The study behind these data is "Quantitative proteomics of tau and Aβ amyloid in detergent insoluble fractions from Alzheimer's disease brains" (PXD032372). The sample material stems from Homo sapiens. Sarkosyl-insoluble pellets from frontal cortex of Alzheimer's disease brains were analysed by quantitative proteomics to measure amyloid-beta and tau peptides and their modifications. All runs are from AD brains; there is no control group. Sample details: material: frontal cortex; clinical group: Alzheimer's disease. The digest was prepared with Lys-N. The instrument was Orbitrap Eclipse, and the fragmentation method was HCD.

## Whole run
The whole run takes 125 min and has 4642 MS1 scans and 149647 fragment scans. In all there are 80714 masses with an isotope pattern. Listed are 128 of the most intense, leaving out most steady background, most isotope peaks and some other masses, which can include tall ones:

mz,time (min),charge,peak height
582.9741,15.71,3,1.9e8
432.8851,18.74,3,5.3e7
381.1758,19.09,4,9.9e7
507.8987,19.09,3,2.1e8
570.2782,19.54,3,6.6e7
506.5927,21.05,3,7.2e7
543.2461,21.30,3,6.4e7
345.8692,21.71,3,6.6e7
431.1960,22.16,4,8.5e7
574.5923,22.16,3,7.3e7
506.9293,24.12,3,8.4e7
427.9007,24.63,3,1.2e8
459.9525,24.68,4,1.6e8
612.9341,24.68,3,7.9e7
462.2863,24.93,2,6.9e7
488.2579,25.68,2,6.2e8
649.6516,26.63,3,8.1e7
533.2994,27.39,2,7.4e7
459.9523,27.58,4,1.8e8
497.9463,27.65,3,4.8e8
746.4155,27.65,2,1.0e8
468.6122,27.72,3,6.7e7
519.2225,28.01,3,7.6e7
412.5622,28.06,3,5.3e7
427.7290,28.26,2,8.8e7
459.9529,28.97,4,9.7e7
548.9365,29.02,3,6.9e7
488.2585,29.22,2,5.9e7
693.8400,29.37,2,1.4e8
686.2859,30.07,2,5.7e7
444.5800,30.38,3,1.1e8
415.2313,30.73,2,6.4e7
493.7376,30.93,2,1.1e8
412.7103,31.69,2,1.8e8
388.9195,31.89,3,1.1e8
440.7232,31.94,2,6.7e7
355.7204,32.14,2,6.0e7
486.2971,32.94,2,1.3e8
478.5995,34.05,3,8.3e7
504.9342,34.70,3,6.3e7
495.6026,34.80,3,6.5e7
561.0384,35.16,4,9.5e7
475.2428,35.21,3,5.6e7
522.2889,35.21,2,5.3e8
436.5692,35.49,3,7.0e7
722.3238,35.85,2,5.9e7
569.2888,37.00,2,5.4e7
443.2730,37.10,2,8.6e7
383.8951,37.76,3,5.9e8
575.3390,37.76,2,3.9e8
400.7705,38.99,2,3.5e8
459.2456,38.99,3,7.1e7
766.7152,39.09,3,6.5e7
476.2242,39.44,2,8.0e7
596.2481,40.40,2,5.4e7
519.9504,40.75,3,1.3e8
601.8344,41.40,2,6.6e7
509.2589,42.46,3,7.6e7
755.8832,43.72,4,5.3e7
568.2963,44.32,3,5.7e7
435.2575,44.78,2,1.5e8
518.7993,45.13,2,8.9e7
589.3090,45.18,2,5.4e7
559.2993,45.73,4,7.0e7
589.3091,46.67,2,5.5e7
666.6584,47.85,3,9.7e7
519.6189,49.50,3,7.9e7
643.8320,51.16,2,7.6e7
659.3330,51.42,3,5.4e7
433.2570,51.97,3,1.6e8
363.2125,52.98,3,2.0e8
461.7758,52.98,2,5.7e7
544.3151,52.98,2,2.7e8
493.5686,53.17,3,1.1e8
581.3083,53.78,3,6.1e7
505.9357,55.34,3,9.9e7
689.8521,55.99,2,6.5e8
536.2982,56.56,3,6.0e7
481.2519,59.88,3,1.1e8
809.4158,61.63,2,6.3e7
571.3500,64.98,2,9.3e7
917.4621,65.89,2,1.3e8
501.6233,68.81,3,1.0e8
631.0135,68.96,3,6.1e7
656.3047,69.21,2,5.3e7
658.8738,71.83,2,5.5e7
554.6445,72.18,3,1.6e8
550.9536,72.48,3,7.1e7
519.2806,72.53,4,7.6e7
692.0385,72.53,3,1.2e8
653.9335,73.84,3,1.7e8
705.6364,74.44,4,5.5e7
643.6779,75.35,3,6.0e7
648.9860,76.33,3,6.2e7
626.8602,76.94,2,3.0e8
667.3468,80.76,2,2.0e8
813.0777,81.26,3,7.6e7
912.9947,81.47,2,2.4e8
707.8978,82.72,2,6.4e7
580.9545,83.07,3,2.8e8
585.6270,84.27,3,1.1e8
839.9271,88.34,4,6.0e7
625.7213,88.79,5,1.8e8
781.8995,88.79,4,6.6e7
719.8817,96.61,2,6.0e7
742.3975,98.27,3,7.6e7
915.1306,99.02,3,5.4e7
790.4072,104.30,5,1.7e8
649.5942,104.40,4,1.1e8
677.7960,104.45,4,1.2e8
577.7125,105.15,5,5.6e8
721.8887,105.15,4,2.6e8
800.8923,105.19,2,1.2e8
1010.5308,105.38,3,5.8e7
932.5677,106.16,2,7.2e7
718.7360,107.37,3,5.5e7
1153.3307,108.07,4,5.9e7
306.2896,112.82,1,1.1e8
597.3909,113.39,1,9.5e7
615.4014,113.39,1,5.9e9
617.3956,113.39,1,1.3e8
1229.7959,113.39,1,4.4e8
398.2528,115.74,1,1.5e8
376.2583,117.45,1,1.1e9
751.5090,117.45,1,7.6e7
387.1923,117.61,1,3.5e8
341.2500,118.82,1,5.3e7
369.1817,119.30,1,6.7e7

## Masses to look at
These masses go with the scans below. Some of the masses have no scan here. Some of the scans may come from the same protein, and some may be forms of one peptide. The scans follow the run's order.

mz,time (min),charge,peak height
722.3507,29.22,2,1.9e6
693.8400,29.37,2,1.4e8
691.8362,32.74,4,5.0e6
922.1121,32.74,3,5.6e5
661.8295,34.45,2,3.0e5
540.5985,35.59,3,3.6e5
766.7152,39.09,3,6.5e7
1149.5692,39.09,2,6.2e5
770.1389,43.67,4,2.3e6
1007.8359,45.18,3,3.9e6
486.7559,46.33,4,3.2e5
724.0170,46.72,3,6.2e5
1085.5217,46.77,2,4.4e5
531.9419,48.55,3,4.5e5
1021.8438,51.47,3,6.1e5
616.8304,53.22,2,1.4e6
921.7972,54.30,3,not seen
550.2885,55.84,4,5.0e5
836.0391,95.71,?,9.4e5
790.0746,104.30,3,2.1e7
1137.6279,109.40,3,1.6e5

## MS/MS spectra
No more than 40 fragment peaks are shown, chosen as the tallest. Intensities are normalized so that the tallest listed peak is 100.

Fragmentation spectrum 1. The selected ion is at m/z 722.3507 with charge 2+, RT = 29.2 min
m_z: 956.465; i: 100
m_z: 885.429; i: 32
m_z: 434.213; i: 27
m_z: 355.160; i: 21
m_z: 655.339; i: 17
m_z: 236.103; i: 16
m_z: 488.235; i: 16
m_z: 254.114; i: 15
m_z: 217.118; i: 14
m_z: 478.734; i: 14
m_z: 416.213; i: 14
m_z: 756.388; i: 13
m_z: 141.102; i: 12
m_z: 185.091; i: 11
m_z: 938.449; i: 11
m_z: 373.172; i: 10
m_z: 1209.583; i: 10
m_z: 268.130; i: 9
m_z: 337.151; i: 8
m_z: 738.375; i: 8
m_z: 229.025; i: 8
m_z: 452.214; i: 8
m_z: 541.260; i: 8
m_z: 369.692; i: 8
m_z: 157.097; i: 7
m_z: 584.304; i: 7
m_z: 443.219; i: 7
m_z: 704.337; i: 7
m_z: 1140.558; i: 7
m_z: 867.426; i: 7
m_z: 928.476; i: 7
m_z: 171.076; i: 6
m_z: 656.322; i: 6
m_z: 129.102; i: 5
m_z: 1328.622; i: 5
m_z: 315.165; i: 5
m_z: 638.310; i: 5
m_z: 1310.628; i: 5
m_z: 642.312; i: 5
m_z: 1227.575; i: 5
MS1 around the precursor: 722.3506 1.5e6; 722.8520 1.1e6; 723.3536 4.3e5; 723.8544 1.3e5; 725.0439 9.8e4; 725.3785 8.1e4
Peak annotations:
157.10: int. PS-CO
185.09: int. PS
217.12: y2
315.17: b2
369.69: b7-H2O++
373.17: y4-H2O
416.21: b3
434.21: b8-H2O++
443.22: b8++
478.73: b9++
488.24: y5
541.26: y6-H2O
584.30: b5
638.31: b6-NH3
655.34: b6
738.38: b7-H2O
756.39: b7
867.43: b8-H2O
885.43: b8
928.48: a9
938.45: b9-H2O
956.47: b9
1140.56: b11
1209.58: b12-H2O
1227.58: b12
1310.63: b13-H2O
1328.62: b13
Rank 1: KE(cam)TPAATEAPSSTP, about even; else (cam)-KETPAATEAPSSTP, less likely; else K(cam)ETPAATEAPSSTP, less likely
The fragments leave the site open.
Protein: Brain acid soluble protein 1 (BASP1, P80723), if the peptide is right

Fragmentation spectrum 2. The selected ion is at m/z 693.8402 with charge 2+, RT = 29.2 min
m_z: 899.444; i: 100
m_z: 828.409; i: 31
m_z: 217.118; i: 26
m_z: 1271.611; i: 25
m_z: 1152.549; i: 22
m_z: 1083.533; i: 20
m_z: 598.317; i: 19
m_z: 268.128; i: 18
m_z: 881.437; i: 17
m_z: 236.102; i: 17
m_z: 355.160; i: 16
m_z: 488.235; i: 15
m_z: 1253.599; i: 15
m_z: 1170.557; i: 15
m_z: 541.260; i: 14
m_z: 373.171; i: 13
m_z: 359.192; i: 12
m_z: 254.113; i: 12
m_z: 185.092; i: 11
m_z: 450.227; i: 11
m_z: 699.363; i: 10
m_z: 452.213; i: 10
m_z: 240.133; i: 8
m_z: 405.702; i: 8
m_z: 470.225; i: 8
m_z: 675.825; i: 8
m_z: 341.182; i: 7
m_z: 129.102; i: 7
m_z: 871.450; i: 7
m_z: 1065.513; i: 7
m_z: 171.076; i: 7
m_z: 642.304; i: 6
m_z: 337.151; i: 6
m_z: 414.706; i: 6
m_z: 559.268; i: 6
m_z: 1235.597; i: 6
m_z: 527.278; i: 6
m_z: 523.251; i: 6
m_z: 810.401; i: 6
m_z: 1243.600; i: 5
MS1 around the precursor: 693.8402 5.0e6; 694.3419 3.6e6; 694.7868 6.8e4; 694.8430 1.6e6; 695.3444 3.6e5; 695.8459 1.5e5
Peak annotations:
185.09: int. PS
217.12: y2
240.13: b2-H2O
341.18: b3-H2O
359.19: b3
373.17: y4-H2O
405.70: b8-H2O++
414.71: b8++
450.23: b9++
470.23: y5-H2O
488.24: y5
527.28: b5
541.26: y6-H2O
559.27: y6
598.32: b6
699.36: b7
810.40: b8-H2O
828.41: b8
871.45: a9
881.44: b9-H2O
899.44: b9
1065.51: b11-H2O
1083.53: b11
1152.55: b12-H2O
1170.56: b12
1253.60: b13-H2O
1271.61: b13
Rank 1: KETPAATEAPSSTP, almost certain
Protein: Brain acid soluble protein 1 (BASP1, P80723)

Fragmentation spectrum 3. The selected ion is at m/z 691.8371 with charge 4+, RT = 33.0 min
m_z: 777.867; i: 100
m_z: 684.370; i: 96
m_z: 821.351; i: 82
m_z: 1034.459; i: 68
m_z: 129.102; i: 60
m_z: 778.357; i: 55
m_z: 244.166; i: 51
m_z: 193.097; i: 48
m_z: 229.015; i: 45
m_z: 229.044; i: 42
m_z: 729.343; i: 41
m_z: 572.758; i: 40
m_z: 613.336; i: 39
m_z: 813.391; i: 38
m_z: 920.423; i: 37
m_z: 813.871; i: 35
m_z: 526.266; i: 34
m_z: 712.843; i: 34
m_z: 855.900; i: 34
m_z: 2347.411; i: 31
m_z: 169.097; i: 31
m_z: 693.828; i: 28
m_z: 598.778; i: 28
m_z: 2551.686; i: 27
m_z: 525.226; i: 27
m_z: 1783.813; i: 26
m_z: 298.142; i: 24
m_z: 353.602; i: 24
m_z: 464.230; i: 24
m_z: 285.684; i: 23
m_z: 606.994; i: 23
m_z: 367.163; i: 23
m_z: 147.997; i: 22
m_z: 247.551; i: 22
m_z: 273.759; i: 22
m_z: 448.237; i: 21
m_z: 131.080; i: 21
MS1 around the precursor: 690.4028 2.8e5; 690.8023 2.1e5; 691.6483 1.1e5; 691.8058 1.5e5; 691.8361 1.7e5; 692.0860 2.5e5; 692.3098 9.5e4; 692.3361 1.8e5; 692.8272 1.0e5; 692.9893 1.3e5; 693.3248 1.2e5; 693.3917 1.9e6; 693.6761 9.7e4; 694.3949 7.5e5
Peak annotations:
129.10: y1-H2O
244.17: y2
298.14: int. PAE
526.27: b12-NH3++
613.34: b7
684.37: b8
693.83: y13++
729.34: y14++
777.87: y15++
813.39: y16++
1783.81: y18
Rank 1: KAAEAAAAPAESAAPAAGEEPSKEEGEPK, highly likely
Protein: Brain acid soluble protein 1 (BASP1, P80723)

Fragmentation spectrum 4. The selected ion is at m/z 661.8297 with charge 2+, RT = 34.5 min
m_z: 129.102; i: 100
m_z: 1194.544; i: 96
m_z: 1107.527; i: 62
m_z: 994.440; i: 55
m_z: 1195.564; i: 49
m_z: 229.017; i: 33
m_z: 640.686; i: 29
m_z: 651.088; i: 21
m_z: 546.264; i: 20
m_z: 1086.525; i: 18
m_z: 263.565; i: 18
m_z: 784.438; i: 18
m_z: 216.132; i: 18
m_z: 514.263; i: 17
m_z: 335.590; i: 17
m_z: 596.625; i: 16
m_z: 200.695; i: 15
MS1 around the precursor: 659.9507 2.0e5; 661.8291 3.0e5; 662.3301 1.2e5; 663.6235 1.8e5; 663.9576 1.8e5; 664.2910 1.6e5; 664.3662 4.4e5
Peak annotations:
216.13: b2
514.26: b9++
546.26: b5
994.44: y8
1107.53: y9
1194.54: y10
Rank 1: KSLGC(cam)DRPINY, almost certain
Protein: Prostaglandin reductase 3 (PTGR3, Q8N4Q0)

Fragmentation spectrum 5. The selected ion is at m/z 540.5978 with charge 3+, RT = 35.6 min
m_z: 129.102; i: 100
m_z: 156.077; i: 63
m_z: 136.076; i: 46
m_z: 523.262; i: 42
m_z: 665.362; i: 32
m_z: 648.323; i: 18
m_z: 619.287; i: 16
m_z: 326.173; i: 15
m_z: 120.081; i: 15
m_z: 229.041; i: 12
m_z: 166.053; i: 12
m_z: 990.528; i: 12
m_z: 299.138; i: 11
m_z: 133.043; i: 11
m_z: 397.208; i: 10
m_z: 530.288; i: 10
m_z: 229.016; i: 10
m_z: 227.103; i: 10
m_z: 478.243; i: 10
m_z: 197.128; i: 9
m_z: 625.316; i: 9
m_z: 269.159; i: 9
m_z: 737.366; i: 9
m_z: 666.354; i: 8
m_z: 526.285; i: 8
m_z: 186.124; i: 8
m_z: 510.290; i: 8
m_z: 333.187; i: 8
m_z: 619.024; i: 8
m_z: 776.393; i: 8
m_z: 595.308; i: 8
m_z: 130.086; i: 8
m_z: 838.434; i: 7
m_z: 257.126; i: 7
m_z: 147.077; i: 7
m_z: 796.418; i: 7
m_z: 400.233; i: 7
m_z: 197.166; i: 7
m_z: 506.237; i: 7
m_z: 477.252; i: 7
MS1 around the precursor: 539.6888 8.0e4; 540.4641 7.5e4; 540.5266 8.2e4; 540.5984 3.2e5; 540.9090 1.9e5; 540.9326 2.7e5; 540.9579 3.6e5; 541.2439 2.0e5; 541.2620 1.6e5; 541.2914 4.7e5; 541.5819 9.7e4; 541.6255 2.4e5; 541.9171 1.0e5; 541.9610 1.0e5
Peak annotations:
120.08: b3-H2O++
136.08: imm. Y
156.08: y1
186.12: b2
257.13: y2
506.24: b5-NH3
523.26: b5
619.29: y5
625.32: b11++
838.43: b8
Rank 1: KGAEHITTYTFNTH, almost certain
Protein: Centromere protein V (CENPV, Q7Z7K6)

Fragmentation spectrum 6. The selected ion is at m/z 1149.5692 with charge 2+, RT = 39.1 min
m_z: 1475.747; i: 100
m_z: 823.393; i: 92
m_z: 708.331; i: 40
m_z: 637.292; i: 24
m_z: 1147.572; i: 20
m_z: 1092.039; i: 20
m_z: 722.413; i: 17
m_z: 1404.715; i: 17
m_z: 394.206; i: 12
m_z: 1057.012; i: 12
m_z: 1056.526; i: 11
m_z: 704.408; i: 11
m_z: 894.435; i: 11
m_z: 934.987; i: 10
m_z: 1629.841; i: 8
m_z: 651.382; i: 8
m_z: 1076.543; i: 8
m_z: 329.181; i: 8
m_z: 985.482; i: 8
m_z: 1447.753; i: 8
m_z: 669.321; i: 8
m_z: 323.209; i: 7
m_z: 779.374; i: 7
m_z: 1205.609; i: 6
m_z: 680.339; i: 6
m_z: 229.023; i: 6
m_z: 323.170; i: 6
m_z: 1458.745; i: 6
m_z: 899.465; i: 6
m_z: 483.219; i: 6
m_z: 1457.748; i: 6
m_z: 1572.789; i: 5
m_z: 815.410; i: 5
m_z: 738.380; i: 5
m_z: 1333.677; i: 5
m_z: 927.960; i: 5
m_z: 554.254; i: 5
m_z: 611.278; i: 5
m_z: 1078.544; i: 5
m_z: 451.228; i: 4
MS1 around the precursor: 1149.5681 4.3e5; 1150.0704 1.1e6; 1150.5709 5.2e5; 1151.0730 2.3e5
Peak annotations:
323.17: int. APGP
323.21: int. PPK
329.18: b3
394.21: int. PGPAA
451.23: int. PGPAAG
483.22: y6-H2O
554.25: y7-H2O
651.38: b6
669.32: y8
704.41: b7-H2O
708.33: y9-H2O
722.41: b7
738.38: b14++
815.41: b16++
823.39: y10
894.44: y11
899.47: b18++
927.96: y20-H2O++
934.99: b19++
985.48: y21++
1056.53: b22++
1092.04: b23++
1205.61: b11
1333.68: b12
1404.72: b13
1447.75: a14
1457.75: b14-H2O
1458.75: b14-NH3
1475.75: b14
1572.79: b15
1629.84: b16
Rank 1: KAEPPKAPEQEQAAPGPAAGGEAP, almost certain
Protein: Brain acid soluble protein 1 (BASP1, P80723)

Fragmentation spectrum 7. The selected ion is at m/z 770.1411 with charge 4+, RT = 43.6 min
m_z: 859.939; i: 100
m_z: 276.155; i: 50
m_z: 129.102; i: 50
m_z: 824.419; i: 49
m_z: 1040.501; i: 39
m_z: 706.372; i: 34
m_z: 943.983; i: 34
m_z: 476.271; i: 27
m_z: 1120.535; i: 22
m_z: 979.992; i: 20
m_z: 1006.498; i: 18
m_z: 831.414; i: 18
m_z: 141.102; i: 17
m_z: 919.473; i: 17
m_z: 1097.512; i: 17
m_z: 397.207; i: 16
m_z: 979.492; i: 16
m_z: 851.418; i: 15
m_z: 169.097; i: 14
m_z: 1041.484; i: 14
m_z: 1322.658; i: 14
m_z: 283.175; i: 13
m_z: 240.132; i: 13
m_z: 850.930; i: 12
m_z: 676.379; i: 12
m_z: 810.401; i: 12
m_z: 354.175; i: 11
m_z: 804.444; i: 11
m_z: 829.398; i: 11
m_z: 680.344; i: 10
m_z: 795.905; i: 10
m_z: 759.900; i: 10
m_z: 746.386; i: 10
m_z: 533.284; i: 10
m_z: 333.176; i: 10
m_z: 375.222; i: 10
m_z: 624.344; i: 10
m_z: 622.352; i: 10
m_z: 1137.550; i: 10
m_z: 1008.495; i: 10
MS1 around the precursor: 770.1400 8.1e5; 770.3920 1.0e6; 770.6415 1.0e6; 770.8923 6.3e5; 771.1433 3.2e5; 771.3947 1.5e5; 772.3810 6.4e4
Peak annotations:
141.10: int. PA-CO
169.10: int. PA
240.13: int. PAA
276.16: y2
283.18: int. PK(cam)
354.18: int. AQGP
375.22: y3
397.21: int. PVEA
476.27: y4
624.34: b7
676.38: y6
680.34: y13++
759.90: b15++
804.44: y7
824.42: b16++
850.93: b17-H2O++
851.42: b17-NH3++
859.94: b17++
919.47: y8
943.98: b19++
979.49: b20++
979.99: b20++ isotope
1006.50: y9
1040.50: b11
1120.54: y10
1137.55: b12
1322.66: b13
Rank 1: KAQGPAASAEEPK(cam)PVEAPAANSDQTVTVKE, less likely; else KAQGPAASAEE(cam)PKPVEAPAANSDQTVTVKE, less likely; else KAQGPAASAE(cam)EPKPVEAPAANSDQTVTVKE, less likely
The fragments leave the site open.
Protein: Brain acid soluble protein 1 (BASP1, P80723), if the peptide is right

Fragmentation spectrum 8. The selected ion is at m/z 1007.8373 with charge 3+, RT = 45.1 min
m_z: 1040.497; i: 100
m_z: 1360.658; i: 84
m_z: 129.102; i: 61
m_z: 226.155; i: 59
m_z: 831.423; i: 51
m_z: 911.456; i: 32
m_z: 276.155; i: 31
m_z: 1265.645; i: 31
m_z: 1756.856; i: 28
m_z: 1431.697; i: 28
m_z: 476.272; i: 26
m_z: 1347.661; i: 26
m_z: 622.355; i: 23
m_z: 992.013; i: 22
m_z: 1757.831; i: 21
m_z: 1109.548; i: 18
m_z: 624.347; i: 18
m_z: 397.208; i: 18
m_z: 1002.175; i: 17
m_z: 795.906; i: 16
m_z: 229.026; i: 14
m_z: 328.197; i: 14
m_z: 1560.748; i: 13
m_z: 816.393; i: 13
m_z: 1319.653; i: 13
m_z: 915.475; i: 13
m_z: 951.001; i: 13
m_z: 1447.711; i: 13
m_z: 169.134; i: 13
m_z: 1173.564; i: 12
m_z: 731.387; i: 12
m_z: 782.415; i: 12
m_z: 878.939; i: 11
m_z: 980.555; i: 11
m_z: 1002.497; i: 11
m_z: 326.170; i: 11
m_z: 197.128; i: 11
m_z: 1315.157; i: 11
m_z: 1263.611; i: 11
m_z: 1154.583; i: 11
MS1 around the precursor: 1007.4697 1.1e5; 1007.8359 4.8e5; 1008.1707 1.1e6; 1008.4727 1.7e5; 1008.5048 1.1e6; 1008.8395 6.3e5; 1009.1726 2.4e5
Peak annotations:
169.13: int. PV-CO
197.13: int. PV
226.16: int. PK
276.16: y2
326.17: int. PVE
328.20: b3
397.21: int. PVEA
476.27: y4
622.36: int. PKPVEA
624.35: b7
731.39: b15++
782.42: b9
795.91: b16++
831.42: b17++
878.94: y17++
911.46: b10
915.48: b19++
951.00: b20++
1002.18: prec-NH3+++
1040.50: b11
1109.55: b23++
1173.56: b24++
1263.61: y12
1265.65: b13
1315.16: b27-H2O++
1347.66: y27++
1360.66: y13
1431.70: y14
1560.75: y15
1756.86: y17
Rank 1: KAQGPAASAEEPKPVEAPAAN(deam)SDQTVTVKE, more likely than not; else KAQGPAASAEEPKPVEAPAANSDQ(deam)TVTVKE, less likely
The fragments leave the site open.
Protein: Brain acid soluble protein 1 (BASP1, P80723)

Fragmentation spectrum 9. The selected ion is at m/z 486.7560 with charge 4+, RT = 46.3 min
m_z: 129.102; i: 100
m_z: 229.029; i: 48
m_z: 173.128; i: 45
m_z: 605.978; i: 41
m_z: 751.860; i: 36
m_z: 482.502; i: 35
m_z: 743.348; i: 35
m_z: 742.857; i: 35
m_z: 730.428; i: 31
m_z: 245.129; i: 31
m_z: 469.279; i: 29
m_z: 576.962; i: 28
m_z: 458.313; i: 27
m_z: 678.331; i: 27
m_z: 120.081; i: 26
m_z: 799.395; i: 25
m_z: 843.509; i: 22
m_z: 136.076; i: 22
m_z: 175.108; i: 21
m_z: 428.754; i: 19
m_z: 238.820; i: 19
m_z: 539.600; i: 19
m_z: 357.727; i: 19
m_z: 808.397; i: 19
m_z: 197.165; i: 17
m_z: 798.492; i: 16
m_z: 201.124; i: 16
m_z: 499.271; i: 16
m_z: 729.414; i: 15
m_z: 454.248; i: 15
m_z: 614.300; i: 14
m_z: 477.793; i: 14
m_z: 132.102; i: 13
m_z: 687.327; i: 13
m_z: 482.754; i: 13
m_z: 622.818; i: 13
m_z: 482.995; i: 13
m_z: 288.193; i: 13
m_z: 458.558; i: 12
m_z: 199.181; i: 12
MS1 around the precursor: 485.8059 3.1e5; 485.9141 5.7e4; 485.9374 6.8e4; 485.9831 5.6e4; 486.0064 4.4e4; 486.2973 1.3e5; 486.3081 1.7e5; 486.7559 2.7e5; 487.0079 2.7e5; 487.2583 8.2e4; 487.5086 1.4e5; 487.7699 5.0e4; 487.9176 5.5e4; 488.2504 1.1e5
Peak annotations:
132.10: y1
173.13: int. SL-CO
201.12: int. SL
238.82: y5+++
357.73: y5++
458.56: y11+++
482.50: prec-NH3++++
482.75: prec-NH3++++ isotope
499.27: y7-H2O++
576.96: y14+++
605.98: y15+++
614.30: y10-NH3++
622.82: y10++
678.33: y11-H2O++
687.33: y11++
742.86: y12-H2O++
743.35: y12-NH3++
751.86: y12++
799.40: y13-H2O++
808.40: y13++
Rank 1: KSLIEEGGDWDRRNRL, almost certain
Protein: 26S proteasome non-ATPase regulatory subunit 6 (PSMD6, Q15008)

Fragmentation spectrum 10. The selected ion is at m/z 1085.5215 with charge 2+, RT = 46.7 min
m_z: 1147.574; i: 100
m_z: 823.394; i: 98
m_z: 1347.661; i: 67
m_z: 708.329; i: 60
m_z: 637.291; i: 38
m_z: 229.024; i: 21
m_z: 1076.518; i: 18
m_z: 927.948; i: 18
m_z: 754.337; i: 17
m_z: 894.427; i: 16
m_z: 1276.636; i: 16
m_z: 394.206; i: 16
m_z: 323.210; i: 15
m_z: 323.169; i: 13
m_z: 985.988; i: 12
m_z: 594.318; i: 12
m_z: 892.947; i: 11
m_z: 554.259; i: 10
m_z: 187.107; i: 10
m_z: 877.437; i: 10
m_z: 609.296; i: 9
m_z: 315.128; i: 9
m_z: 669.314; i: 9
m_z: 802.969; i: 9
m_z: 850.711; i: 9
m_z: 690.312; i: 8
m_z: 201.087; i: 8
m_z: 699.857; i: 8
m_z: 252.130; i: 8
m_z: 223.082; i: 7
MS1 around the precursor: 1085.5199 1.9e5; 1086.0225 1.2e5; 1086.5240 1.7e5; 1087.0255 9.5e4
Compared with scan 6, the neutral mass is about 128.10 Da lighter. The peaks in common include that scan's y8, y10 and y11. Moved by the same mass: scan 6's b3 to 201.09 (b2 here), b7 to 594.32 (b6 here), b13 to 1276.64 (b12 here), b14 to 1347.66 (b13 here).
Peak annotations:
187.11: y2
201.09: b2
315.13: int. AGGE
323.17: int. APGP
394.21: int. PGPAA
554.26: y7-H2O
594.32: b6
669.31: y8
708.33: y9-H2O
823.39: y10
894.43: y11
927.95: b20++
1076.52: prec-H2O++
1276.64: b12
1347.66: b13
Rank 1: AEPPKAPEQEQAAPGPAAGGEAP, highly likely
Protein: Brain acid soluble protein 1 (BASP1, P80723)

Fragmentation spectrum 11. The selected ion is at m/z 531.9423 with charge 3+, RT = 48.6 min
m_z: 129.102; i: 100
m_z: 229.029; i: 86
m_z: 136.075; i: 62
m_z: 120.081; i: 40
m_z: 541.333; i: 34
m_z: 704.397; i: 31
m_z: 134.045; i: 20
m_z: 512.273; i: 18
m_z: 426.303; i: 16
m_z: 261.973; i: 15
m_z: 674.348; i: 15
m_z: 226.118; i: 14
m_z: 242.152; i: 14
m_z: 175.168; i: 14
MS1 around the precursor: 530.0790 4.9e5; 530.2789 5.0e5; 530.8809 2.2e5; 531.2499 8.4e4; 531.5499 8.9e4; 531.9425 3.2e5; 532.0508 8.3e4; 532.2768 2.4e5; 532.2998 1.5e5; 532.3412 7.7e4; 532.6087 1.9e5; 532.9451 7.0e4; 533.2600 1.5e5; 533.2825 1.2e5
Peak annotations:
134.05: y1
136.08: imm. Y
426.30: b4
541.33: b5
674.35: b12++
704.40: b6
Rank 1: KALIDYENSNKALD, highly likely
Protein: Sorting nexin-5 (SNX5, Q9Y5X3)

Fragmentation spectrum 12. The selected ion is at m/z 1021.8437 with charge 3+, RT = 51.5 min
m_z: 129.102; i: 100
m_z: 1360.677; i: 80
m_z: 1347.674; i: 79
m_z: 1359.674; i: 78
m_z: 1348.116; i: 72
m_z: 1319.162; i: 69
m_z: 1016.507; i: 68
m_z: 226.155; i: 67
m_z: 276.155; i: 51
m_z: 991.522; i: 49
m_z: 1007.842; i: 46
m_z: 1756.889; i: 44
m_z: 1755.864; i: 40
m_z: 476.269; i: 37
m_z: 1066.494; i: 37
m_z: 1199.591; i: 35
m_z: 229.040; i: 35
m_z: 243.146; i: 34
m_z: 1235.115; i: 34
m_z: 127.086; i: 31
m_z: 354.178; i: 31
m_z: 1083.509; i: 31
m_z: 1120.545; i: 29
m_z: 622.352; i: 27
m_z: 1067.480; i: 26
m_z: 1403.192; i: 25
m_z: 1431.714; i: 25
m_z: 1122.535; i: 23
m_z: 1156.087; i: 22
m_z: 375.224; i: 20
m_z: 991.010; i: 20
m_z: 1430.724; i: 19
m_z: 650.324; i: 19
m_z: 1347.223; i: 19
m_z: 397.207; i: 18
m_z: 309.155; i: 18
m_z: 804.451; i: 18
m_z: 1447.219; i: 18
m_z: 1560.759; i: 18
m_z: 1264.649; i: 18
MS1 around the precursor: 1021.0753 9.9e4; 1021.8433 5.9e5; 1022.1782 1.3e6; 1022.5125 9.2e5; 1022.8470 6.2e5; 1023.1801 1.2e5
Peak annotations:
243.15: b2
276.16: y2
354.18: b3-NH3
375.22: y3
397.21: int. PVEA
476.27: y4
622.35: int. PKPVEA
650.32: b7-NH3
804.45: y7
991.01: y19++
1066.49: b11-NH3
1083.51: b11
1120.55: y10
1359.67: y13
1360.68: y13 isotope
1430.72: y14
1755.86: y17
Rank 1: (carb)-KAQGPAASAEEPKPVEAPAANSDQTVTVKE, less likely
Protein: Brain acid soluble protein 1 (BASP1, P80723), if the peptide is right

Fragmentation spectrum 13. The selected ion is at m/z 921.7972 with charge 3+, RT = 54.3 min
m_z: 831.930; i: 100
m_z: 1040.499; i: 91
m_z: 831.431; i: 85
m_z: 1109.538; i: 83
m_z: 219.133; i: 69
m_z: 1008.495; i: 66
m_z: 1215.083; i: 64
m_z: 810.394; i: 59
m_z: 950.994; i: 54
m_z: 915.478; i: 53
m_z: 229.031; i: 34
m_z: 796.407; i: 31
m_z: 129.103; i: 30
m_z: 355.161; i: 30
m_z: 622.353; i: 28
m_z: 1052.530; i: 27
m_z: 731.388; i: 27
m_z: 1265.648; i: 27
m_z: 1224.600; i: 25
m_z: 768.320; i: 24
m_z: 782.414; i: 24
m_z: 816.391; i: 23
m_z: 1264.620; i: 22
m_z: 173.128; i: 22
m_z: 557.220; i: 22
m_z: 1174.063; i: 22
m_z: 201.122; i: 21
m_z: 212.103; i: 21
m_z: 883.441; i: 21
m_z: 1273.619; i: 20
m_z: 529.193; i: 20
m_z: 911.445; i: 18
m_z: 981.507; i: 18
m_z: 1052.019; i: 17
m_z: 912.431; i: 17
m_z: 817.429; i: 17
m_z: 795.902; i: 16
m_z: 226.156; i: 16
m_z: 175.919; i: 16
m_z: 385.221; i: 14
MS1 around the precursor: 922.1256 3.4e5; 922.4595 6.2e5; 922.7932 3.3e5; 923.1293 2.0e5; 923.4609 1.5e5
Peak annotations:
201.12: y2-H2O
219.13: y2
226.16: int. PK
385.22: b4
622.35: int. PKPVEA
731.39: b15++
782.41: b9
795.90: b16++
796.41: b16++ isotope
831.43: b17++
831.93: b17++ isotope
911.45: b10
915.48: b19++
950.99: b20++
1040.50: b11
1215.08: b25-NH3++
1264.62: b26-NH3++
1265.65: b13
1273.62: y26-H2O++
Rank 1: KAQGPAASAEEPKPVEAPAANSDQTVTV, highly likely
Protein: Brain acid soluble protein 1 (BASP1, P80723)

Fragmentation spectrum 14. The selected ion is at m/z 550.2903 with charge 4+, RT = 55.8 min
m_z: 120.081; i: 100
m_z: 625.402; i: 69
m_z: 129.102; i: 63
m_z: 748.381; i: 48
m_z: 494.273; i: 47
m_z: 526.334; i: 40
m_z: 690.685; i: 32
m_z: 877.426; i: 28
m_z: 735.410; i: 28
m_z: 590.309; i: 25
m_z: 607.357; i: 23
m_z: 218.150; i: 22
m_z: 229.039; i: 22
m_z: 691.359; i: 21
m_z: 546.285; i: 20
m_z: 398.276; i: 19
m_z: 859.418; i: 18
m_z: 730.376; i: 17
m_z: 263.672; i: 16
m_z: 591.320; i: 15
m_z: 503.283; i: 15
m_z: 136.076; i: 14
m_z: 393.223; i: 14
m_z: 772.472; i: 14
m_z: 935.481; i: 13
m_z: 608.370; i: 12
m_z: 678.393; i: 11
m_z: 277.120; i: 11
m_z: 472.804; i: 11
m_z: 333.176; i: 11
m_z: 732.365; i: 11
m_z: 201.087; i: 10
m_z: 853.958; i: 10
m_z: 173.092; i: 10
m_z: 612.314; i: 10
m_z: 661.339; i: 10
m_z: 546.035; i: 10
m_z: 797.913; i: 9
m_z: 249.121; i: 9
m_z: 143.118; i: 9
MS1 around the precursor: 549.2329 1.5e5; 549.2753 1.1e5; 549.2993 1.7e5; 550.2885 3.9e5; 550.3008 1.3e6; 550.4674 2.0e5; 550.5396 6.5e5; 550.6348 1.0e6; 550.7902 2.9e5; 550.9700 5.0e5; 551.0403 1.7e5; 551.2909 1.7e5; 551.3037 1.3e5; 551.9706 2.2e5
Peak annotations:
120.08: imm. F
136.08: imm. Y
393.22: y3
494.27: y4
546.04: prec-NH3++++
546.29: b9++
607.36: y5
678.39: y6
690.69: y18+++
732.37: b12++
735.41: y7
853.96: y15++
935.48: y16++
Rank 1: KAEYLC(cam)RIGDKEGALTAFR, almost certain
Protein: 26S proteasome non-ATPase regulatory subunit 6 (PSMD6, Q15008)
Probably co-isolated: KAVVQVFEGTSGIDAK [z=3] - y2 218.15, y3 333.18, b4 398.28, y5 503.28, b5 526.33, y6 590.31, b6 625.40, y7 691.36, y8 748.38, b7 772.47, y9 877.43

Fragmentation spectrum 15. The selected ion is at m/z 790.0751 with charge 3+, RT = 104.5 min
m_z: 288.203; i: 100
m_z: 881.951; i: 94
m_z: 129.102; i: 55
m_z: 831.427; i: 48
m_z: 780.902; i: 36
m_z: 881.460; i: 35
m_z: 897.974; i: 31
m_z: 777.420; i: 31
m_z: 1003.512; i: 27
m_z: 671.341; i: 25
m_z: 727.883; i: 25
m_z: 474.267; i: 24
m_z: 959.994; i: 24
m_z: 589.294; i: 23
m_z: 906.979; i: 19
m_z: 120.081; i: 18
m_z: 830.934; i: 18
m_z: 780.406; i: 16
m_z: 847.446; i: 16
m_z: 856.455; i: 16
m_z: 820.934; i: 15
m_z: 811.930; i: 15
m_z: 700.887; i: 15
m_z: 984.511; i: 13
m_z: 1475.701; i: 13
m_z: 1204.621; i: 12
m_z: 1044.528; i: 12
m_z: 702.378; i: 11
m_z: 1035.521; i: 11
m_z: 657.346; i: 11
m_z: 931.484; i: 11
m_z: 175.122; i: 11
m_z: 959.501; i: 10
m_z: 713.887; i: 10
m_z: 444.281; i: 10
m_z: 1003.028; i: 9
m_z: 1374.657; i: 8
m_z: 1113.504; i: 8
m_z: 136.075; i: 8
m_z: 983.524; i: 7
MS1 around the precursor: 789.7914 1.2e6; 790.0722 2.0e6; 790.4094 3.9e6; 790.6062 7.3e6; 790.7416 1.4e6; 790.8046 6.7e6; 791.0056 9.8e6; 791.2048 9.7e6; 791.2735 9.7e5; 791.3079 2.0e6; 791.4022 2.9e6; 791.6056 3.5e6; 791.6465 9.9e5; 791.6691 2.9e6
Peak annotations:
120.08: imm. F
136.08: imm. Y
589.29: y5
702.38: y6
881.46: b16-H2O++
881.95: b16-NH3++
959.50: y8
1035.52: y18++
1204.62: y11
Rank 1: KIGQKSYDPFASSEKIQQQVS, highly likely
Protein: Inositol polyphosphate multikinase (IPMK, Q8NFU5)

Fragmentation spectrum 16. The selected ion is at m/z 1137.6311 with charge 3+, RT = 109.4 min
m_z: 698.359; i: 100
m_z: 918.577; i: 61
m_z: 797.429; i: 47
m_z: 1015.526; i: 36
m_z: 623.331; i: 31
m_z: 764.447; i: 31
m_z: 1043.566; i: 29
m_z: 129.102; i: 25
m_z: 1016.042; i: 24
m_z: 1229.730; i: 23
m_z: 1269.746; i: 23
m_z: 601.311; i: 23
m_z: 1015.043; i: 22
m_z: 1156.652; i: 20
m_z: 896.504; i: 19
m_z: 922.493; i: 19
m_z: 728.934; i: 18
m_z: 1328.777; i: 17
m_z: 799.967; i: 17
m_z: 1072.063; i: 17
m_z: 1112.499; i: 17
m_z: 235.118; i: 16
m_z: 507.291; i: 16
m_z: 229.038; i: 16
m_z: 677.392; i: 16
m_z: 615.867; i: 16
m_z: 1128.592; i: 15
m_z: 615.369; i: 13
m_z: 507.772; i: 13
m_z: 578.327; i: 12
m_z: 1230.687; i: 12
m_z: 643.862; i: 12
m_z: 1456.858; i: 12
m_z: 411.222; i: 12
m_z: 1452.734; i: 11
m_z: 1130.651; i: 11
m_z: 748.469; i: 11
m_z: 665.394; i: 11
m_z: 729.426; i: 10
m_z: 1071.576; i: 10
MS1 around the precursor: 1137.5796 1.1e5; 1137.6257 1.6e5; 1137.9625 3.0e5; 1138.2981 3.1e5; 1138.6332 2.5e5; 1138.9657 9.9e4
Peak annotations:
235.12: int. PH
411.22: int. VPDV
507.29: int. PPNVV
578.33: int. PPNVVA
601.31: y5
615.37: b12++
615.87: b12++ isotope
623.33: int. PHQFI
698.36: y6
728.93: b14++
748.47: b7
764.45: b15++
797.43: y7
799.97: b16++
896.50: y8
918.58: b9
1015.04: b20++
1043.57: y9
1071.58: b21++
1130.65: b11
1156.65: y10
1229.73: b12
1269.75: y11
1328.78: b13
1456.86: b14
Rank 1: KLPPNVVAVPDVVQAAEDADILIFVVPHQFIG, almost certain
Protein: Glycerol-3-phosphate dehydrogenase [NAD(+)], cytoplasmic (GPD1, P21695)

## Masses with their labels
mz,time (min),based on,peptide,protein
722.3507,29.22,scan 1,KE(cam)TPAATEAPSSTP (uncertain),"BASP1, if the peptide is right"
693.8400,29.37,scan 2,KETPAATEAPSSTP,BASP1
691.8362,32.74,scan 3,KAAEAAAAPAESAAPAAGEEPSKEEGEPK,BASP1
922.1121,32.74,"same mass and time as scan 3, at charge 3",KAAEAAAAPAESAAPAAGEEPSKEEGEPK,BASP1
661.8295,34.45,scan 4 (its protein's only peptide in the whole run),KSLGC(cam)DRPINY,PTGR3 (rests on one peptide)
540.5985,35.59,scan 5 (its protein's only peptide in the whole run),KGAEHITTYTFNTH,CENPV (rests on one peptide)
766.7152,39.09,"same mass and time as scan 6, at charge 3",KAEPPKAPEQEQAAPGPAAGGEAP,BASP1
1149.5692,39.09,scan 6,KAEPPKAPEQEQAAPGPAAGGEAP,BASP1
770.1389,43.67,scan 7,KAQGPAASAEEPK(cam)PVEAPAANSDQTVTVKE (only a guess),"BASP1, if the peptide is right"
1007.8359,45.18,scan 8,KAQGPAASAEEPKPVEAPAAN(deam)SDQTVTVKE (site uncertain),BASP1
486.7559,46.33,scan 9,KSLIEEGGDWDRRNRL,PSMD6
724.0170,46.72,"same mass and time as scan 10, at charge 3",AEPPKAPEQEQAAPGPAAGGEAP,BASP1
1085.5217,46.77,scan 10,AEPPKAPEQEQAAPGPAAGGEAP,BASP1
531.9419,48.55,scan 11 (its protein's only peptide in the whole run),KALIDYENSNKALD,SNX5 (rests on one peptide)
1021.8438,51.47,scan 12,(carb)-KAQGPAASAEEPKPVEAPAANSDQTVTVKE (only a guess),"BASP1, if the peptide is right"
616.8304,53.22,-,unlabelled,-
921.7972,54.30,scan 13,KAQGPAASAEEPKPVEAPAANSDQTVTV,BASP1
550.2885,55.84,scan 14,KAEYLC(cam)RIGDKEGALTAFR,PSMD6
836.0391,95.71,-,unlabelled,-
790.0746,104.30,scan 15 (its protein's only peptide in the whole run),KIGQKSYDPFASSEKIQQQVS,IPMK (rests on one peptide)
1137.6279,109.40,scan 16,KLPPNVVAVPDVVQAAEDADILIFVVPHQFIG,GPD1

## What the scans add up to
- Scans 2, 3, 6, 8, 10 and 13: 6 peptides of Brain acid soluble protein 1 (BASP1, P80723). These scans cover residues 97-149 and 184-227 of its 227 residues. Scans 1, 7 and 12 may belong here too.
- Scans 9 and 14: 2 peptides of 26S proteasome non-ATPase regulatory subunit 6 (PSMD6, Q15008). These scans cover residues 107-125 and 165-180 of its 389 residues.